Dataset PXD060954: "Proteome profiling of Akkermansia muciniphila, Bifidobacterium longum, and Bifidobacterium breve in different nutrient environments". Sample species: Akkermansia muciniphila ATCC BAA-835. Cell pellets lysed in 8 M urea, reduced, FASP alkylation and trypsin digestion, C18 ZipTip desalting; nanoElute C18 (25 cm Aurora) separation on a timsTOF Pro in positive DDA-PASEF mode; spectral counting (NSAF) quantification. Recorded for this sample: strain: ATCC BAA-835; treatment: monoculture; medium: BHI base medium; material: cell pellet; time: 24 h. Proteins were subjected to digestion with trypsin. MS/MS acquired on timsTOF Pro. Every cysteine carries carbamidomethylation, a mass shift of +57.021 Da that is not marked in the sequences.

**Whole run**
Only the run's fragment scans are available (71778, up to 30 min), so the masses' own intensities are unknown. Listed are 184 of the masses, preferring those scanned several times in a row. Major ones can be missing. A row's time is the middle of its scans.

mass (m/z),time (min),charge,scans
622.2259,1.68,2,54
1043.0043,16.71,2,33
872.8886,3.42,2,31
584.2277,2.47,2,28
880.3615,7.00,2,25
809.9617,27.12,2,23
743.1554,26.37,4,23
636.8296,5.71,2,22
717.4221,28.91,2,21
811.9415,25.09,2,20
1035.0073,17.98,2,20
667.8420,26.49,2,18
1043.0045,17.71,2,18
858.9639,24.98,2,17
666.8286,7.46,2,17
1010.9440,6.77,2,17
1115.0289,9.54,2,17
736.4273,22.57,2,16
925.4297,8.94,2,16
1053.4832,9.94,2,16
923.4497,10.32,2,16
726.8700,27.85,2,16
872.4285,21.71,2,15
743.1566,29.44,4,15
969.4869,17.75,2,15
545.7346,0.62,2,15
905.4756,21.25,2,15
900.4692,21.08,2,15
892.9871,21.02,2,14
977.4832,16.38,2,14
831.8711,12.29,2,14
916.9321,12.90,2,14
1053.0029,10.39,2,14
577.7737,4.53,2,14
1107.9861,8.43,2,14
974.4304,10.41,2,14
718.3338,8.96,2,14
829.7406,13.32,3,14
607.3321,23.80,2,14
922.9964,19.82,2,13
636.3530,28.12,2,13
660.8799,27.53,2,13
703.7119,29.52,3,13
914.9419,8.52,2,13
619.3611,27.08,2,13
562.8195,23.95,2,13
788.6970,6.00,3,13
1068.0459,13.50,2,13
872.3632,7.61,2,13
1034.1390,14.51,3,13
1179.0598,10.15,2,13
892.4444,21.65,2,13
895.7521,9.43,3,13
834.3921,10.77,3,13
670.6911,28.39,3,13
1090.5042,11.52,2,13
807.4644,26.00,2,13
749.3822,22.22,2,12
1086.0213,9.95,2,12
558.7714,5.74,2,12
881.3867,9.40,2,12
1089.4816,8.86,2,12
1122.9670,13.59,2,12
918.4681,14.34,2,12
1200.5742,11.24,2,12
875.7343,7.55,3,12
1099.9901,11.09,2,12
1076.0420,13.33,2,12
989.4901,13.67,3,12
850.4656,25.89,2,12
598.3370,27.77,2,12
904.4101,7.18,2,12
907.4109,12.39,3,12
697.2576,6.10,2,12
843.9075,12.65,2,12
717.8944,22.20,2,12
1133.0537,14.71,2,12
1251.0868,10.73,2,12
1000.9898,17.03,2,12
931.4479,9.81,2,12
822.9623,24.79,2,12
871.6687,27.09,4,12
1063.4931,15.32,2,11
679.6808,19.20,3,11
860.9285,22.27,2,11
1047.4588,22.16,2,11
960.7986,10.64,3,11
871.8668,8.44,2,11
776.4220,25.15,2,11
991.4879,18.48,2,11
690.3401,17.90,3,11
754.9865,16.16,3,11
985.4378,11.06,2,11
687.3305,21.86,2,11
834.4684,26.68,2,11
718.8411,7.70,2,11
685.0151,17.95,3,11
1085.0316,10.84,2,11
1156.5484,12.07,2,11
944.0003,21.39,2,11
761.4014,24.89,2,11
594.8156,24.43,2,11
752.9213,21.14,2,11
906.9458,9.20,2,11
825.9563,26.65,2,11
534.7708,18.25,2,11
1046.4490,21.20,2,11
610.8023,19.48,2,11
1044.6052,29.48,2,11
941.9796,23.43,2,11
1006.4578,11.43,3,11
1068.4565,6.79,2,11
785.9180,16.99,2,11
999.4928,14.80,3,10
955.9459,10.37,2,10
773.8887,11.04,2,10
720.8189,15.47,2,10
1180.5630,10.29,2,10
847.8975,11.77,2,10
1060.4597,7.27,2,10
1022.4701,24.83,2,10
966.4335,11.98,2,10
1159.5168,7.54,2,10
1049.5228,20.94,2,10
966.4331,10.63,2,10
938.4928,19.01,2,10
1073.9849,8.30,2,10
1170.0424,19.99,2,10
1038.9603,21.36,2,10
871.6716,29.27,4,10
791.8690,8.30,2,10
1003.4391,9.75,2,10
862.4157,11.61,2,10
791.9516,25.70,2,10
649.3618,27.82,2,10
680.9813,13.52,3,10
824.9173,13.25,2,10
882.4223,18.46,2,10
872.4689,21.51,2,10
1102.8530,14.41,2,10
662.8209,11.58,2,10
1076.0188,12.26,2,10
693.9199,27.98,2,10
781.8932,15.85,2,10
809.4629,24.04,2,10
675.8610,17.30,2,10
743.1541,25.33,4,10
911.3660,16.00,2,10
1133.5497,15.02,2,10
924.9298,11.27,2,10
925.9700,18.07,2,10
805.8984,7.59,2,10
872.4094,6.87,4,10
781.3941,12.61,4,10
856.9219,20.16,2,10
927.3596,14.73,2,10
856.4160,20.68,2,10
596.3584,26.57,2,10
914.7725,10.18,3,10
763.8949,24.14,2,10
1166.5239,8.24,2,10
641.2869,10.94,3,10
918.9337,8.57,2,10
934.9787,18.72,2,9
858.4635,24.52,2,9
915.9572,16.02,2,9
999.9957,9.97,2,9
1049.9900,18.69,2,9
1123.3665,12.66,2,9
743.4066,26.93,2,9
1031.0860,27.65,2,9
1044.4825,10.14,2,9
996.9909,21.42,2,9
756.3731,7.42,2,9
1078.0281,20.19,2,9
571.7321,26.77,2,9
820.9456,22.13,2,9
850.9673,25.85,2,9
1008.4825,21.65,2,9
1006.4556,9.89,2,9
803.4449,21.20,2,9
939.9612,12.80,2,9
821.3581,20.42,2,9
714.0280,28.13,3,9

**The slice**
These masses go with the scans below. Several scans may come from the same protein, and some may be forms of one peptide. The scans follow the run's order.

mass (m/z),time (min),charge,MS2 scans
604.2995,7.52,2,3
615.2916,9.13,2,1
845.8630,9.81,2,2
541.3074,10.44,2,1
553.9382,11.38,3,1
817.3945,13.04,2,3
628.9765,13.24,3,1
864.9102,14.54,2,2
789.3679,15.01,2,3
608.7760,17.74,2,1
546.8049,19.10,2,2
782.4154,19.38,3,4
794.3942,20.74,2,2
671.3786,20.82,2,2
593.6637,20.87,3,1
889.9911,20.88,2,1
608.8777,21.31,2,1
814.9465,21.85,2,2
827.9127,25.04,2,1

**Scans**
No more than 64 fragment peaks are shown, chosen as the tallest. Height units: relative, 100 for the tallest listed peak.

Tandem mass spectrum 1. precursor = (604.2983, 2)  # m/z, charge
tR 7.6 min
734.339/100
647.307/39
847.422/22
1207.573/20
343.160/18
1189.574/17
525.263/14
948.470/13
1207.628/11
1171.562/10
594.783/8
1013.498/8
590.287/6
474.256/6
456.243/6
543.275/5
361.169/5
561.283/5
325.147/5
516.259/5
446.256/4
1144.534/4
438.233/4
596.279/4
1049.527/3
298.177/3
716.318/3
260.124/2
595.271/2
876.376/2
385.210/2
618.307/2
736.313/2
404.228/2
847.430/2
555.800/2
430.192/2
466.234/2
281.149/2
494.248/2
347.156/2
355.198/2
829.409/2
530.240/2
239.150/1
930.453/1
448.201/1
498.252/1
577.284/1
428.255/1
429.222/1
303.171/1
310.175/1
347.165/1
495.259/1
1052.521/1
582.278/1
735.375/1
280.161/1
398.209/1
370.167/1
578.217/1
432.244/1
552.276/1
Assignments: y3 = 404.228, y5 = 590.287, y6 = 647.307, y7 = 734.339, y8 = 847.430, y9 = 948.470, y10 = 1049.527, y10++ = 525.263, b3 = 260.124, b4 = 361.169, b5 = 474.256, b6 = 561.283, b7 = 618.307, y7-H2O = 716.318, y8-H2O = 829.409, y9-H2O = 930.453, y9-NH3++ = 466.234, y10-H2O++ = 516.259, y11-NH3++ = 552.276, b4-H2O = 343.160, b5-H2O = 456.243, b6-H2O = 543.275
Peptide: SATTLSGGETQR [0.99]

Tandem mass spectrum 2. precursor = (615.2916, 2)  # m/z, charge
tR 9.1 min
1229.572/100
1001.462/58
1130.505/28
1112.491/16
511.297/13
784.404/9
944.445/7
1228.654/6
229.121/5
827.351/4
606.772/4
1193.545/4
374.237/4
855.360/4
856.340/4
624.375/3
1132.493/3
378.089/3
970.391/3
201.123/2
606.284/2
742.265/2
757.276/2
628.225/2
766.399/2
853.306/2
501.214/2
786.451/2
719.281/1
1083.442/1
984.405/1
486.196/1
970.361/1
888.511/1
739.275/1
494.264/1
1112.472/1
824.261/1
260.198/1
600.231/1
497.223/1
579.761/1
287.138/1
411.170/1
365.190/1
Assignments: y2 = 260.198, y3 = 374.237, y4 = 511.297, y5 = 624.375, y6 = 784.404, y7 = 944.445, y8 = 1001.462, y9 = 1130.505, b2 = 229.121, b6 = 719.281, b7 = 856.340, b8 = 970.391, y4-NH3 = 494.264, y9-H2O = 1112.491, a2 = 201.123, p-H2O++ = 606.284, p-NH3++ = 606.772, p = 1229.572, int. LHN = 365.190, int. GCC = 378.089
Peptide: VEGCCLHNLK [0.99]

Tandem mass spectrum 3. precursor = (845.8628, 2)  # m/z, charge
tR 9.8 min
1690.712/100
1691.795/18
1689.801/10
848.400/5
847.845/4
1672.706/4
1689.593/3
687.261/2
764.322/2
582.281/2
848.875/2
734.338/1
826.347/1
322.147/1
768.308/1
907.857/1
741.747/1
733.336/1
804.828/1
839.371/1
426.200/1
Assignments: y6 = 764.322, y10++ = 582.281, b8 = 826.347, p = 1690.712
Peptide: (-17.03)-QADDDKGITTCPACR [0.60]

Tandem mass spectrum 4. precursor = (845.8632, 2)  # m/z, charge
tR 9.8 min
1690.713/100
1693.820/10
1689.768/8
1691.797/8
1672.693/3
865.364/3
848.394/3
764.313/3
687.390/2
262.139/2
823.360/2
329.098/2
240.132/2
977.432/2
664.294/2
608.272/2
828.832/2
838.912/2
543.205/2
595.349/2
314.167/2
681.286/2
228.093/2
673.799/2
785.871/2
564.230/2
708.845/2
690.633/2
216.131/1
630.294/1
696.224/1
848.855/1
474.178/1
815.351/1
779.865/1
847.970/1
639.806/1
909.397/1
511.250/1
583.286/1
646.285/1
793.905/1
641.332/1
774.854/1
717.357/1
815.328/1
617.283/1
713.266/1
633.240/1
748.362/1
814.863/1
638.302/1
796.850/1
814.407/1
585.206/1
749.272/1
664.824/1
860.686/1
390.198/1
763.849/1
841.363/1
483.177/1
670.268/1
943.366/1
Assignments: y6 = 764.313, y7 = 865.364, y11++ = 639.806, b7 = 713.266, b9-H2O = 909.397, b13-NH3++ = 670.268, p = 1690.713
Peptide: (-17.03)-QADDDKGITTCPACR [0.90]

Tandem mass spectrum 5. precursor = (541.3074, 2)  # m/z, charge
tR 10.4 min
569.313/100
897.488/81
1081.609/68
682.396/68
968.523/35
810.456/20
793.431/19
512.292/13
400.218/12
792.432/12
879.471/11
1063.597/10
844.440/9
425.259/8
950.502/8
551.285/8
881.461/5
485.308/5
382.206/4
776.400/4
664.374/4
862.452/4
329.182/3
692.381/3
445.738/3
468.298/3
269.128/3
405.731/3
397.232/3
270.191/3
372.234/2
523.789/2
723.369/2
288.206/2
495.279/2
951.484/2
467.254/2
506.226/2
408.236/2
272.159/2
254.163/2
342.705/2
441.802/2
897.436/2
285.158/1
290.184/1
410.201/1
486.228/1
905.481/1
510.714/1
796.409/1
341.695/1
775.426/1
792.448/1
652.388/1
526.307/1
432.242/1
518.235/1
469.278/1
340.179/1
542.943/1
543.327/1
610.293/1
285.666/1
Assignments: y3 = 425.259, y4 = 512.292, y5 = 569.313, y5++ = 285.158, y6 = 682.396, y7 = 810.456, y7++ = 405.731, y8 = 897.488, y9 = 968.523, b3 = 272.159, b4 = 400.218, y2-H2O = 270.191, y3-NH3 = 408.236, y7-H2O = 792.448, y7-NH3 = 793.431, y8-H2O = 879.471, b4-H2O = 382.206, b8-H2O = 776.400, b9-NH3++ = 445.738, p = 1081.609, int. SQL = 329.182
Peptide: LASQLGSHLR [0.99]

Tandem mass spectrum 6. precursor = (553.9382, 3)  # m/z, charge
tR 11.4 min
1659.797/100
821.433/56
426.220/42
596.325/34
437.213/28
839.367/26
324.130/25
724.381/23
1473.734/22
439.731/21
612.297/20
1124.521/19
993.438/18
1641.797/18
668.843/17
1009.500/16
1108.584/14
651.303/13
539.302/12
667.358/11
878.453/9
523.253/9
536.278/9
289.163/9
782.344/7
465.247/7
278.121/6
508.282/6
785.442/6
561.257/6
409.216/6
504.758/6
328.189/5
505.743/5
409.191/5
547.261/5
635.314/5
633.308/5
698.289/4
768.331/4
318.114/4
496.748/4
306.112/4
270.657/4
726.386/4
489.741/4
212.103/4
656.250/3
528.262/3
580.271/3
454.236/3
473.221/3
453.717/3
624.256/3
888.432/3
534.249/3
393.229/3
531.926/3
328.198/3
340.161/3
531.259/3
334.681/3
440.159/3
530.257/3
Assignments: y3 = 289.163, y4 = 426.220, y5 = 539.302, y6 = 596.325, y7 = 667.358, y8 = 724.381, y9 = 821.433, y10 = 878.453, y10++ = 439.731, y11 = 1009.500, y12 = 1124.521, y13++ = 612.297, y14++ = 668.843, y15 = 1473.734, y16+++ = 530.257, b3 = 324.130, b4 = 437.213, b5 = 536.278, b6 = 651.303, b7 = 782.344, b8 = 839.367, b10 = 993.438, b12++ = 561.257, y4-NH3 = 409.191, y11-NH3++ = 496.748, b6-H2O = 633.308, a4 = 409.216, a5 = 508.282, p = 1659.797, int. GPG = 212.103, int. DHIV = 465.247
Peptide: ADHIVDMGPGAGIHGGR [0.99]

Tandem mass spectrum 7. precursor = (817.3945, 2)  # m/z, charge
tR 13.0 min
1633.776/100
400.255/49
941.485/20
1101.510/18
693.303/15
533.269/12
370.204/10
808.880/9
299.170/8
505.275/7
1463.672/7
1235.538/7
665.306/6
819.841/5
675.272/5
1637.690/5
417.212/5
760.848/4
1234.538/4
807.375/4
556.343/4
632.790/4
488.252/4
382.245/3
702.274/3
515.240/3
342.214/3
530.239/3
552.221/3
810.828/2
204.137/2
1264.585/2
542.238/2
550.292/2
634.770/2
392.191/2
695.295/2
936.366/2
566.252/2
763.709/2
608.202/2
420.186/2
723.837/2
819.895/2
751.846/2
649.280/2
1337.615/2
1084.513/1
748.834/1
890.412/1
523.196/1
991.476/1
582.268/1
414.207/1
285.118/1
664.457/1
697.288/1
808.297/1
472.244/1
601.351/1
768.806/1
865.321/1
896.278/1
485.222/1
Assignments: y2 = 204.137, y4 = 400.255, y6 = 556.343, y9 = 941.485, y10 = 1101.510, y11 = 1264.585, y11++ = 632.790, y13 = 1463.672, y14++ = 760.848, b3 = 299.170, b4 = 370.204, b5 = 533.269, b6 = 693.303, b11 = 1234.538, y4-H2O = 382.245, y8-NH3++ = 414.207, y13-NH3++ = 723.837, a4 = 342.214, a5 = 505.275, a6 = 665.306, p-NH3++ = 808.880, p = 1633.776, int. GQAY = 420.186, int. QAYC = 523.196, int. PQCGV = 542.238
Peptide: LGQAYCPQCGVPVGK [0.99]

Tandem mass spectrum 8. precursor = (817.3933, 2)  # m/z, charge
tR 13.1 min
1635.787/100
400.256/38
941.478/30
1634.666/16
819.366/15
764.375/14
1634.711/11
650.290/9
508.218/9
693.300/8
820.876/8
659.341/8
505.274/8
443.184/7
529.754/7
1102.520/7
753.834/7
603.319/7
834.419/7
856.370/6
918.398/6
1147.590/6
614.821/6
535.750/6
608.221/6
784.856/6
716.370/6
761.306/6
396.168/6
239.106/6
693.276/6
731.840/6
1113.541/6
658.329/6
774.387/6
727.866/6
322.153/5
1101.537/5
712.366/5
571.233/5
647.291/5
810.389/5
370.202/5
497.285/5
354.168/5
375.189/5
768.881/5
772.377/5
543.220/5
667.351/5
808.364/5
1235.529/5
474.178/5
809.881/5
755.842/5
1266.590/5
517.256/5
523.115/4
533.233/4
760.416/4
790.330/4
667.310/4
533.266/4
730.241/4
The same precursor as scan 7 and at about the same time. The peaks in common include that scan's b4, b5, b6, y4 and y9.
Assignments: y4 = 400.256, y7 = 716.370, y9 = 941.478, y10 = 1101.537, b4 = 370.202, b5 = 533.266, b6 = 693.300, b8 = 918.398, a5 = 505.274
Peptide: LGQAYCPQCGVPVGK [0.90]

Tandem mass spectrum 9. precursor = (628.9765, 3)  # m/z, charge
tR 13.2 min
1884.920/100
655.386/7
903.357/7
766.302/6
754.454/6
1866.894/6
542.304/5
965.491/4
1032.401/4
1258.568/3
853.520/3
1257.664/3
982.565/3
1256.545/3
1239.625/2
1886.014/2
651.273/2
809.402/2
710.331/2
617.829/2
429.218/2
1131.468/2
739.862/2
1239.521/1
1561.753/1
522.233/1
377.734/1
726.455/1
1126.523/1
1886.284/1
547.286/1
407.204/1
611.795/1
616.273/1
Assignments: y3 = 407.204, y4 = 522.233, y5 = 651.273, y6 = 766.302, y7 = 903.357, y8 = 1032.401, y9 = 1131.468, b4 = 429.218, b5 = 542.304, b6 = 655.386, b7 = 754.454, b7++ = 377.734, b8 = 853.520, b9 = 982.565, b11++ = 617.829, b13++ = 739.862, b14-H2O = 1561.753, a7 = 726.455, p = 1884.920
Peptide: RGNTLLVVEHDEDTMR [0.99]

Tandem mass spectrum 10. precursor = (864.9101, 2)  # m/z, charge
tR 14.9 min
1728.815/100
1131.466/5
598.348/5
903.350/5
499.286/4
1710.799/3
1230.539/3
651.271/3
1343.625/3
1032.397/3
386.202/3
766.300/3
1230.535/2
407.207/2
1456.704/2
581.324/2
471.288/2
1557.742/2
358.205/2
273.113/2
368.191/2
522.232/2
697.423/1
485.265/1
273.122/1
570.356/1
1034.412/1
Against scan 9, the neutral mass is about 156.10 Da lighter. Recurring here: that scan's y3, y4, y5, y6, y7, y8 and y9. Moved by the same mass: that scan's b4 to 273.122 (b3 here), b5 to 386.202 (b4 here), b6 to 499.286 (b5 here), b7 to 598.348 (b6 here), b8 to 697.423 (b7 here).
Assignments: y3 = 407.207, y4 = 522.232, y5 = 651.271, y6 = 766.300, y7 = 903.350, y8 = 1032.397, y9 = 1131.466, y10 = 1230.539, y11 = 1343.625, y12 = 1456.704, y13 = 1557.742, b3 = 273.122, b4 = 386.202, b5 = 499.286, b6 = 598.348, b7 = 697.423, b4-H2O = 368.191, b6-NH3 = 581.324, a4 = 358.205, a5 = 471.288, a6 = 570.356, p = 1728.815
Peptide: GNTLLVVEHDEDTMR [0.99]

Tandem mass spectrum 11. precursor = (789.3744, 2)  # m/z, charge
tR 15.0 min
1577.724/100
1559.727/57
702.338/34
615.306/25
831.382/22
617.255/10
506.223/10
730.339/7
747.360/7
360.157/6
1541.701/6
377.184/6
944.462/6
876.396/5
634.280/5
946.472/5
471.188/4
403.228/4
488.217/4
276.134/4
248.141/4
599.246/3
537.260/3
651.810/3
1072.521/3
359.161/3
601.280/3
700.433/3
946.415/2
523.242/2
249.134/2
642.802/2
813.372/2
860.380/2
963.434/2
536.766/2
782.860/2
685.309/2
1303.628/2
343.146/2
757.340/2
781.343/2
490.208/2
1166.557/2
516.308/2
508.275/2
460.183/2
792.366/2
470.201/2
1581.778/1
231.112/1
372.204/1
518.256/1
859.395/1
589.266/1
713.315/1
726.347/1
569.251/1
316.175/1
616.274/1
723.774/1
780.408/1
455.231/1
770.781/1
Assignments: y3 = 403.228, y4 = 518.256, y5 = 615.306, y6 = 702.338, y7 = 831.382, y8 = 944.462, y9 = 1072.521, y9++ = 536.766, y10++ = 601.280, y11++ = 651.810, b2 = 276.134, b3 = 377.184, b4 = 506.223, b5 = 634.280, b6 = 747.360, b7 = 876.396, b8 = 963.434, y6-NH3 = 685.309, y7-H2O = 813.372, y11-H2O++ = 642.802, b3-NH3 = 360.157, b4-H2O = 488.217, b5-H2O = 616.274, b5-NH3 = 617.255, b6-NH3 = 730.339, b8-NH3 = 946.415, a2 = 248.141
Peptide: QFTEQLESPDIDR [0.99]

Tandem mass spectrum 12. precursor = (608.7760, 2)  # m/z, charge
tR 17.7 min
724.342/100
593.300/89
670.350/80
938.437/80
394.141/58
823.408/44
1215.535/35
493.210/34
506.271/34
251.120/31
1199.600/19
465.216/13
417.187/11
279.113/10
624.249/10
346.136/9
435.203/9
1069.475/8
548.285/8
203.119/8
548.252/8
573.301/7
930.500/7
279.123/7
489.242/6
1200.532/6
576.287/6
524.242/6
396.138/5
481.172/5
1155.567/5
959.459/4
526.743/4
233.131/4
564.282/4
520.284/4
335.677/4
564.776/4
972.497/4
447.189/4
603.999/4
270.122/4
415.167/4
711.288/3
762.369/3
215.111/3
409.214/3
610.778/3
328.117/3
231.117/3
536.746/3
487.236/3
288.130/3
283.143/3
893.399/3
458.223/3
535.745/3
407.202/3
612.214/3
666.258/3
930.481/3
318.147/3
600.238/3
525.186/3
Assignments: y3 = 409.214, y4 = 506.271, y5 = 593.300, y6 = 724.342, y7 = 823.408, y8 = 938.437, y9 = 1069.475, b2 = 279.113, b3 = 394.141, b4 = 493.210, b5 = 624.249, b6 = 711.288, y4-NH3 = 489.242, a2 = 251.120, a4 = 465.216, int. VMS = 318.147
Peptide: FMDVMSPYAR [0.99]

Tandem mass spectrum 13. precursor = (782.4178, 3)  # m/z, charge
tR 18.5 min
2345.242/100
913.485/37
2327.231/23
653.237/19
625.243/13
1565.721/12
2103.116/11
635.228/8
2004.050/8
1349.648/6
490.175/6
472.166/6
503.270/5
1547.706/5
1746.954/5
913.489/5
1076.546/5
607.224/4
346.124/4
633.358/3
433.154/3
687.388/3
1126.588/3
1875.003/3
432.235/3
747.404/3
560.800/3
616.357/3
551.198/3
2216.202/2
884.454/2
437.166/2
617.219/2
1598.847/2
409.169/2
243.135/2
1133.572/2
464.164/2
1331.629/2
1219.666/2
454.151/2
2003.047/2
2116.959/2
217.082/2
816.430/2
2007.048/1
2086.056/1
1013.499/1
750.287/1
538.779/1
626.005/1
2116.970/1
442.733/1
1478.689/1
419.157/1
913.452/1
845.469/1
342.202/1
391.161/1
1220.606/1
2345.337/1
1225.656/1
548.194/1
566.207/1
Assignments: y5 = 633.358, y6 = 747.404, y7 = 884.454, y7++ = 442.733, y8 = 1013.499, y9 = 1126.588, y10 = 1225.656, y14++ = 845.469, y15 = 1746.954, y16 = 1875.003, y17 = 2004.050, y18 = 2103.116, y19 = 2216.202, b2 = 243.135, b3 = 342.202, b10++ = 560.800, b11 = 1219.666, b14 = 1598.847, b18 = 2086.056, p = 2345.242
Peptide: ELVEQGHTLLVIEHNPEFIK [0.99]
Another precursor seems to contribute: SEESGYPEALAWAR, charge 2, m/z 783.36; its peaks: b2 = 217.082, b3 = 346.124, y3 = 432.235, b4 = 433.154, b5 = 490.175, y4 = 503.270, y5 = 616.357, b6 = 653.237, y6 = 687.388, b7 = 750.287, y7 = 816.430, y8 = 913.485, y9 = 1076.546, y10 = 1133.572, y11 = 1220.606, y12 = 1349.648, y13 = 1478.689

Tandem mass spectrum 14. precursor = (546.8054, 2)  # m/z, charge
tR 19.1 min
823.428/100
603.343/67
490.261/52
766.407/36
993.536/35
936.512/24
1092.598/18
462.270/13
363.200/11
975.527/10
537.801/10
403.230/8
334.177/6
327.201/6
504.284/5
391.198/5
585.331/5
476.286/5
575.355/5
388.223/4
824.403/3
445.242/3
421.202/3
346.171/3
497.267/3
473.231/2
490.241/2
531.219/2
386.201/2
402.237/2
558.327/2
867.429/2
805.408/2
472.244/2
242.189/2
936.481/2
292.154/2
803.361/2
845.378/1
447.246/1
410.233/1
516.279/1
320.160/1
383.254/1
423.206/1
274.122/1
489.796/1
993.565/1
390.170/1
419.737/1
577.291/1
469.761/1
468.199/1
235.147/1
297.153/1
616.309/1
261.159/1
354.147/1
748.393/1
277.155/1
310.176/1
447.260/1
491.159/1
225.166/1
Assignments: y3 = 403.230, y6 = 766.407, y7 = 823.428, y8 = 936.512, y9 = 993.536, y9++ = 497.267, b4 = 327.201, b5 = 490.261, b6 = 603.343, y3-NH3 = 386.201, y4-H2O = 472.244, y4-NH3 = 473.231, y6-H2O = 748.393, y7-H2O = 805.408, y9-H2O = 975.527, b6-H2O = 585.331, a3 = 242.189, a5 = 462.270, a6 = 575.355, p-H2O++ = 537.801, p = 1092.598, int. YL = 277.155, int. LGY = 334.177, int. GLGY = 391.198, int. LGYL = 447.260
Peptide: VGLGYLSLDR [0.99]

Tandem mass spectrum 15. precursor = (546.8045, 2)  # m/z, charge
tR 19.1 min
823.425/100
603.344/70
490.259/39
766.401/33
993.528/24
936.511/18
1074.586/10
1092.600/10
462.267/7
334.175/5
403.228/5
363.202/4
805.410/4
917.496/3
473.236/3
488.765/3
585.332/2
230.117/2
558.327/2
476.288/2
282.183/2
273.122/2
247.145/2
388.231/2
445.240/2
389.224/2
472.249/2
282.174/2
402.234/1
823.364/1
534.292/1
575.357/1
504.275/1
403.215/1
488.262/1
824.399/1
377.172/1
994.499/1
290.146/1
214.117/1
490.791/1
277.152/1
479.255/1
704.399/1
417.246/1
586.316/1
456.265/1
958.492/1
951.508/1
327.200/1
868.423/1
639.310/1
Same precursor as scan 14 and at about the same time. Recurring here: that scan's b4, b5, b6, y3, y6, y7, y8 and y9.
Assignments: y2 = 290.146, y3 = 403.228, y6 = 766.401, y7 = 823.425, y8 = 936.511, y9 = 993.528, b4 = 327.200, b5 = 490.259, b6 = 603.344, y2-NH3 = 273.122, y4-NH3 = 473.236, y5-NH3 = 586.316, y7-H2O = 805.410, y7-H2O++ = 403.215, y9-H2O++ = 488.262, b5-H2O = 472.249, b6-H2O = 585.332, a5 = 462.267, p = 1092.600, int. YL = 277.152, int. LGY = 334.175
Peptide: VGLGYLSLDR [0.99]

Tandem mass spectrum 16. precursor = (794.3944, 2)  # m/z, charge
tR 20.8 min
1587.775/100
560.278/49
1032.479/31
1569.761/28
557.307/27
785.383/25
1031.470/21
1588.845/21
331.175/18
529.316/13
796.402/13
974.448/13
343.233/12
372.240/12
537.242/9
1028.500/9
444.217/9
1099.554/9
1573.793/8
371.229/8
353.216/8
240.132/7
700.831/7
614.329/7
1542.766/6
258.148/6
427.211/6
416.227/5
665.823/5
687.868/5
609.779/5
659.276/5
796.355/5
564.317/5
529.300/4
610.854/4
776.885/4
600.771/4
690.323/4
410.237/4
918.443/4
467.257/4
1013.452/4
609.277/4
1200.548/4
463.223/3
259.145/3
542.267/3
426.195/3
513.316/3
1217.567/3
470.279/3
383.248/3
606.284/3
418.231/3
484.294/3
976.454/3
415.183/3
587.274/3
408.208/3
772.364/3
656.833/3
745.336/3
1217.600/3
Assignments: none
Peptide: no peptide assigned

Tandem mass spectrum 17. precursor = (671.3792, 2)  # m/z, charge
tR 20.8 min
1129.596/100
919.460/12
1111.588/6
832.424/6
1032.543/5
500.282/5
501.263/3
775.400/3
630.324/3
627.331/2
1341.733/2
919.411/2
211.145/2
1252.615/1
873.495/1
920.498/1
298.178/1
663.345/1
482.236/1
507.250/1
Assignments: y4 = 500.282, y6 = 775.400, y7 = 832.424, y8 = 919.460, y9 = 1032.543, y10 = 1129.596, y10-H2O = 1111.588, int. PL = 211.145, int. PLSGFQ = 630.324
Peptide: LVPLSGFQPLDR [0.99]

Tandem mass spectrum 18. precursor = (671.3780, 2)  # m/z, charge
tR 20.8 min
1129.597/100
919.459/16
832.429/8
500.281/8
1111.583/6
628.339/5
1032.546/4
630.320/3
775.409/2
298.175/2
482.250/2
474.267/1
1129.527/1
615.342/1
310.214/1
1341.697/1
Same precursor as scan 17 and at about the same time. Recurring here: that scan's y4, y6, y7, y8, y9 and y10.
Assignments: y4 = 500.281, y5 = 628.339, y6 = 775.409, y7 = 832.429, y8 = 919.459, y9 = 1032.546, y10 = 1129.597, b3 = 310.214, y10-H2O = 1111.583, int. PLS = 298.175, int. PLSGFQ = 630.320
Peptide: LVPLSGFQPLDR [0.99]

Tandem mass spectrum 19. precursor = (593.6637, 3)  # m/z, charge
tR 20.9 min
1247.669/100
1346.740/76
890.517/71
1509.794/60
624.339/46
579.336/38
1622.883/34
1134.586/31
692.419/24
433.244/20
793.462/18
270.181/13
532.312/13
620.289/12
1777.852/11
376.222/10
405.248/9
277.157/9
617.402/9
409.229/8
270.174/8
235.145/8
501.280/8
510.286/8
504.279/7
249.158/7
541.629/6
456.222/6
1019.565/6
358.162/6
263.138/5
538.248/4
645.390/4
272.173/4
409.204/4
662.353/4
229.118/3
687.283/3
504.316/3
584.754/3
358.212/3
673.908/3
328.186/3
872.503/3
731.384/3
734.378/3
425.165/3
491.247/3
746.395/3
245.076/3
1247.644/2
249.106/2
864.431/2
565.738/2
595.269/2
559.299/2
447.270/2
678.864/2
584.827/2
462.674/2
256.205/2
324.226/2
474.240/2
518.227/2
Assignments: y2 = 272.173, y3 = 409.229, y5 = 579.336, y6 = 692.419, y7 = 793.462, y8 = 890.517, y9 = 1019.565, y9++ = 510.286, y10 = 1134.586, y11 = 1247.669, y11++ = 624.339, y12 = 1346.740, y13 = 1509.794, y14 = 1622.883, b3 = 270.181, b4 = 433.244, b5 = 532.312, b6 = 645.390, y8-H2O = 872.503, y9-H2O++ = 501.280, y13-H2O++ = 746.395, a4 = 405.248, a5 = 504.316, a6 = 617.402, int. LD = 229.118, int. YV-CO = 235.145, int. DE = 245.076, int. YV = 263.138, int. VLD = 328.186, int. LDE = 358.162, int. VLY = 376.222, int. YVLD = 491.247
Peptide: GVLYVLDEPTIGLHPR [0.99]

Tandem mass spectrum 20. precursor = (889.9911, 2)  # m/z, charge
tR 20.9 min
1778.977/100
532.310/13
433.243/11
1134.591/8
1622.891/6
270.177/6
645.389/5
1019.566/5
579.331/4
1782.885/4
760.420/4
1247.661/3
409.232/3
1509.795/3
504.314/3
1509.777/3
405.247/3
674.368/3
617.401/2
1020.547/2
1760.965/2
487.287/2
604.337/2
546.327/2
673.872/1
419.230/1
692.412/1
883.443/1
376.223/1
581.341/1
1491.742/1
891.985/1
The same neutral mass as scan 19, in a different charge state and at about the same time. Recurring here: that scan's y3, y5, y6, y9, y10, y11, y13 and y14.
Assignments: y3 = 409.232, y5 = 579.331, y6 = 692.412, y9 = 1019.566, y10 = 1134.591, y11 = 1247.661, y12++ = 673.872, y13 = 1509.795, y14 = 1622.891, b3 = 270.177, b4 = 433.243, b5 = 532.310, b6 = 645.389, b7 = 760.420, a4 = 405.247, a5 = 504.314, a6 = 617.401, p = 1778.977, int. VLY = 376.223
Peptide: GVLYVLDEPTIGLHPR [0.99]

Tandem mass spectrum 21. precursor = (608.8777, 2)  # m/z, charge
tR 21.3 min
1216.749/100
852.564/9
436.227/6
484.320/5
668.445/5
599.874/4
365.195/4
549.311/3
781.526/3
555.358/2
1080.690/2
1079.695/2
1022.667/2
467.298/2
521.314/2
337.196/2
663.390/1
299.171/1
Assignments: y4 = 484.320, y5 = 555.358, y6 = 668.445, y7 = 781.526, y8 = 852.564, y10 = 1022.667, y11 = 1079.695, b4 = 365.195, b5 = 436.227, b6 = 549.311, y4-NH3 = 467.298, a4 = 337.196, a6 = 521.314, p-H2O++ = 599.874, p = 1216.749, int. GGLA = 299.171, y11 isotope = 1080.690
Peptide: HGGLALLAPLVR [0.99]

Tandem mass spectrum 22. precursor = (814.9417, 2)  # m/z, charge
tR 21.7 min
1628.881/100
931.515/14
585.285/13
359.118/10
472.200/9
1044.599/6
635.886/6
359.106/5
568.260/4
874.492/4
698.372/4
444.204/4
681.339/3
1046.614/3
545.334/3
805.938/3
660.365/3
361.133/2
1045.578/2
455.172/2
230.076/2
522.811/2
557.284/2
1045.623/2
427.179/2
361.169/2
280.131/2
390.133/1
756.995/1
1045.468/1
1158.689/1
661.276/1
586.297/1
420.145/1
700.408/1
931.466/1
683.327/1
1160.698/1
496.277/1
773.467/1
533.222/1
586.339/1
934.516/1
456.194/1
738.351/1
Assignments: y4 = 545.334, y5 = 660.365, y7 = 874.492, y8 = 931.515, y9 = 1044.599, y11++ = 635.886, y12++ = 700.408, b2 = 230.076, b3 = 359.118, b4 = 472.200, b5 = 585.285, b6 = 698.372, b4-NH3 = 455.172, b5-NH3 = 568.260, b6-NH3 = 681.339, a4 = 444.204, p-H2O++ = 805.938, p = 1628.881
Peptide: DNELLLGTLDELKR [0.99]

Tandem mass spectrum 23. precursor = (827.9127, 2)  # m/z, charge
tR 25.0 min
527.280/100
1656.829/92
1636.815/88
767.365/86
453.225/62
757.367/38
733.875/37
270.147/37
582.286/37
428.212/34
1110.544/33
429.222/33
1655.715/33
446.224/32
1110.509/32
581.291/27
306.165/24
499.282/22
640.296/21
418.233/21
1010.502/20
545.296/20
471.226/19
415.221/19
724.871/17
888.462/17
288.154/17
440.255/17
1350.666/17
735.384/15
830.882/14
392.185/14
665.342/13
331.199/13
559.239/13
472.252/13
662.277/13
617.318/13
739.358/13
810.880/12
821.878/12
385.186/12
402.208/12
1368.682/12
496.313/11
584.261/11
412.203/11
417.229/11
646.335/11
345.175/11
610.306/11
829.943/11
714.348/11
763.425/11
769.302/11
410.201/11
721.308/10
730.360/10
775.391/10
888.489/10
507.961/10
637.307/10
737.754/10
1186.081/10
Assignments: y2 = 306.165, y3 = 453.225, y4 = 581.291, y5 = 767.365, y8 = 1110.544, y12++ = 733.875, b3 = 288.154, b4 = 345.175, b5 = 446.224, b6 = 545.296, b7 = 646.335, b8 = 775.391, b9 = 888.462, y11-NH3 = 1350.666, y12-H2O++ = 724.871, b3-H2O = 270.147, b5-H2O = 428.212, b6-H2O = 527.280, b8-H2O = 757.367
Peptide: STVGTVTEIWQFMR [0.99]

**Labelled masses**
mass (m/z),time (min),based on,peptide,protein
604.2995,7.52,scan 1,SATTLSGGETQR,UvrABC system protein A (B2UPV5)
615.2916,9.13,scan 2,VEGCCLHNLK,UvrABC system protein A (B2UPV5)
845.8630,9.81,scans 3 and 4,(-17.03)-QADDDKGITTCPACR,UvrABC system protein A (B2UPV5)
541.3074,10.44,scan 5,LASQLGSHLR,UvrABC system protein A (B2UPV5)
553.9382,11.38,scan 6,ADHIVDMGPGAGIHGGR,UvrABC system protein A (B2UPV5)
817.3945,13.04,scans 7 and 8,LGQAYCPQCGVPVGK,UvrABC system protein A (B2UPV5)
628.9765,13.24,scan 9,RGNTLLVVEHDEDTMR,UvrABC system protein A (B2UPV5)
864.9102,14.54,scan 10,GNTLLVVEHDEDTMR,UvrABC system protein A (B2UPV5)
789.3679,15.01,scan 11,QFTEQLESPDIDR,UvrABC system protein A (B2UPV5)
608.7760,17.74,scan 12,FMDVMSPYAR,UvrABC system protein A (B2UPV5)
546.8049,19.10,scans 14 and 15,VGLGYLSLDR,UvrABC system protein A (B2UPV5)
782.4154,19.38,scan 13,ELVEQGHTLLVIEHNPEFIK,UvrABC system protein A (B2UPV5)
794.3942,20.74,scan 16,unknown,-
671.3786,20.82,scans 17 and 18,LVPLSGFQPLDR,UvrABC system protein A (B2UPV5)
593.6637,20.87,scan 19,GVLYVLDEPTIGLHPR,UvrABC system protein A (B2UPV5)
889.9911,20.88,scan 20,GVLYVLDEPTIGLHPR,UvrABC system protein A (B2UPV5)
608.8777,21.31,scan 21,HGGLALLAPLVR,UvrABC system protein A (B2UPV5)
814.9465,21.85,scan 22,DNELLLGTLDELKR,UvrABC system protein A (B2UPV5)
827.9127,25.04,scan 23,STVGTVTEIWQFMR,UvrABC system protein A (B2UPV5)

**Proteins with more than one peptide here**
- Scans 1, 2, 4, 5, 6, 7, 8, 9, 10, 11, 12, 13, 14, 15, 17, 18, 19, 20, 21, 22 and 23: 17 peptides of UvrABC system protein A (Amuc_2176, B2UPV5). These scans cover residues 879-898, 1018-1040, 1061-1074, 1080-1094, 1111-1122, 1149-1160, 1276-1290, 1353-1374, 1377-1432, 1434-1450 and 1499-1508 of its 1840 residues. Scan 3 may belong here too.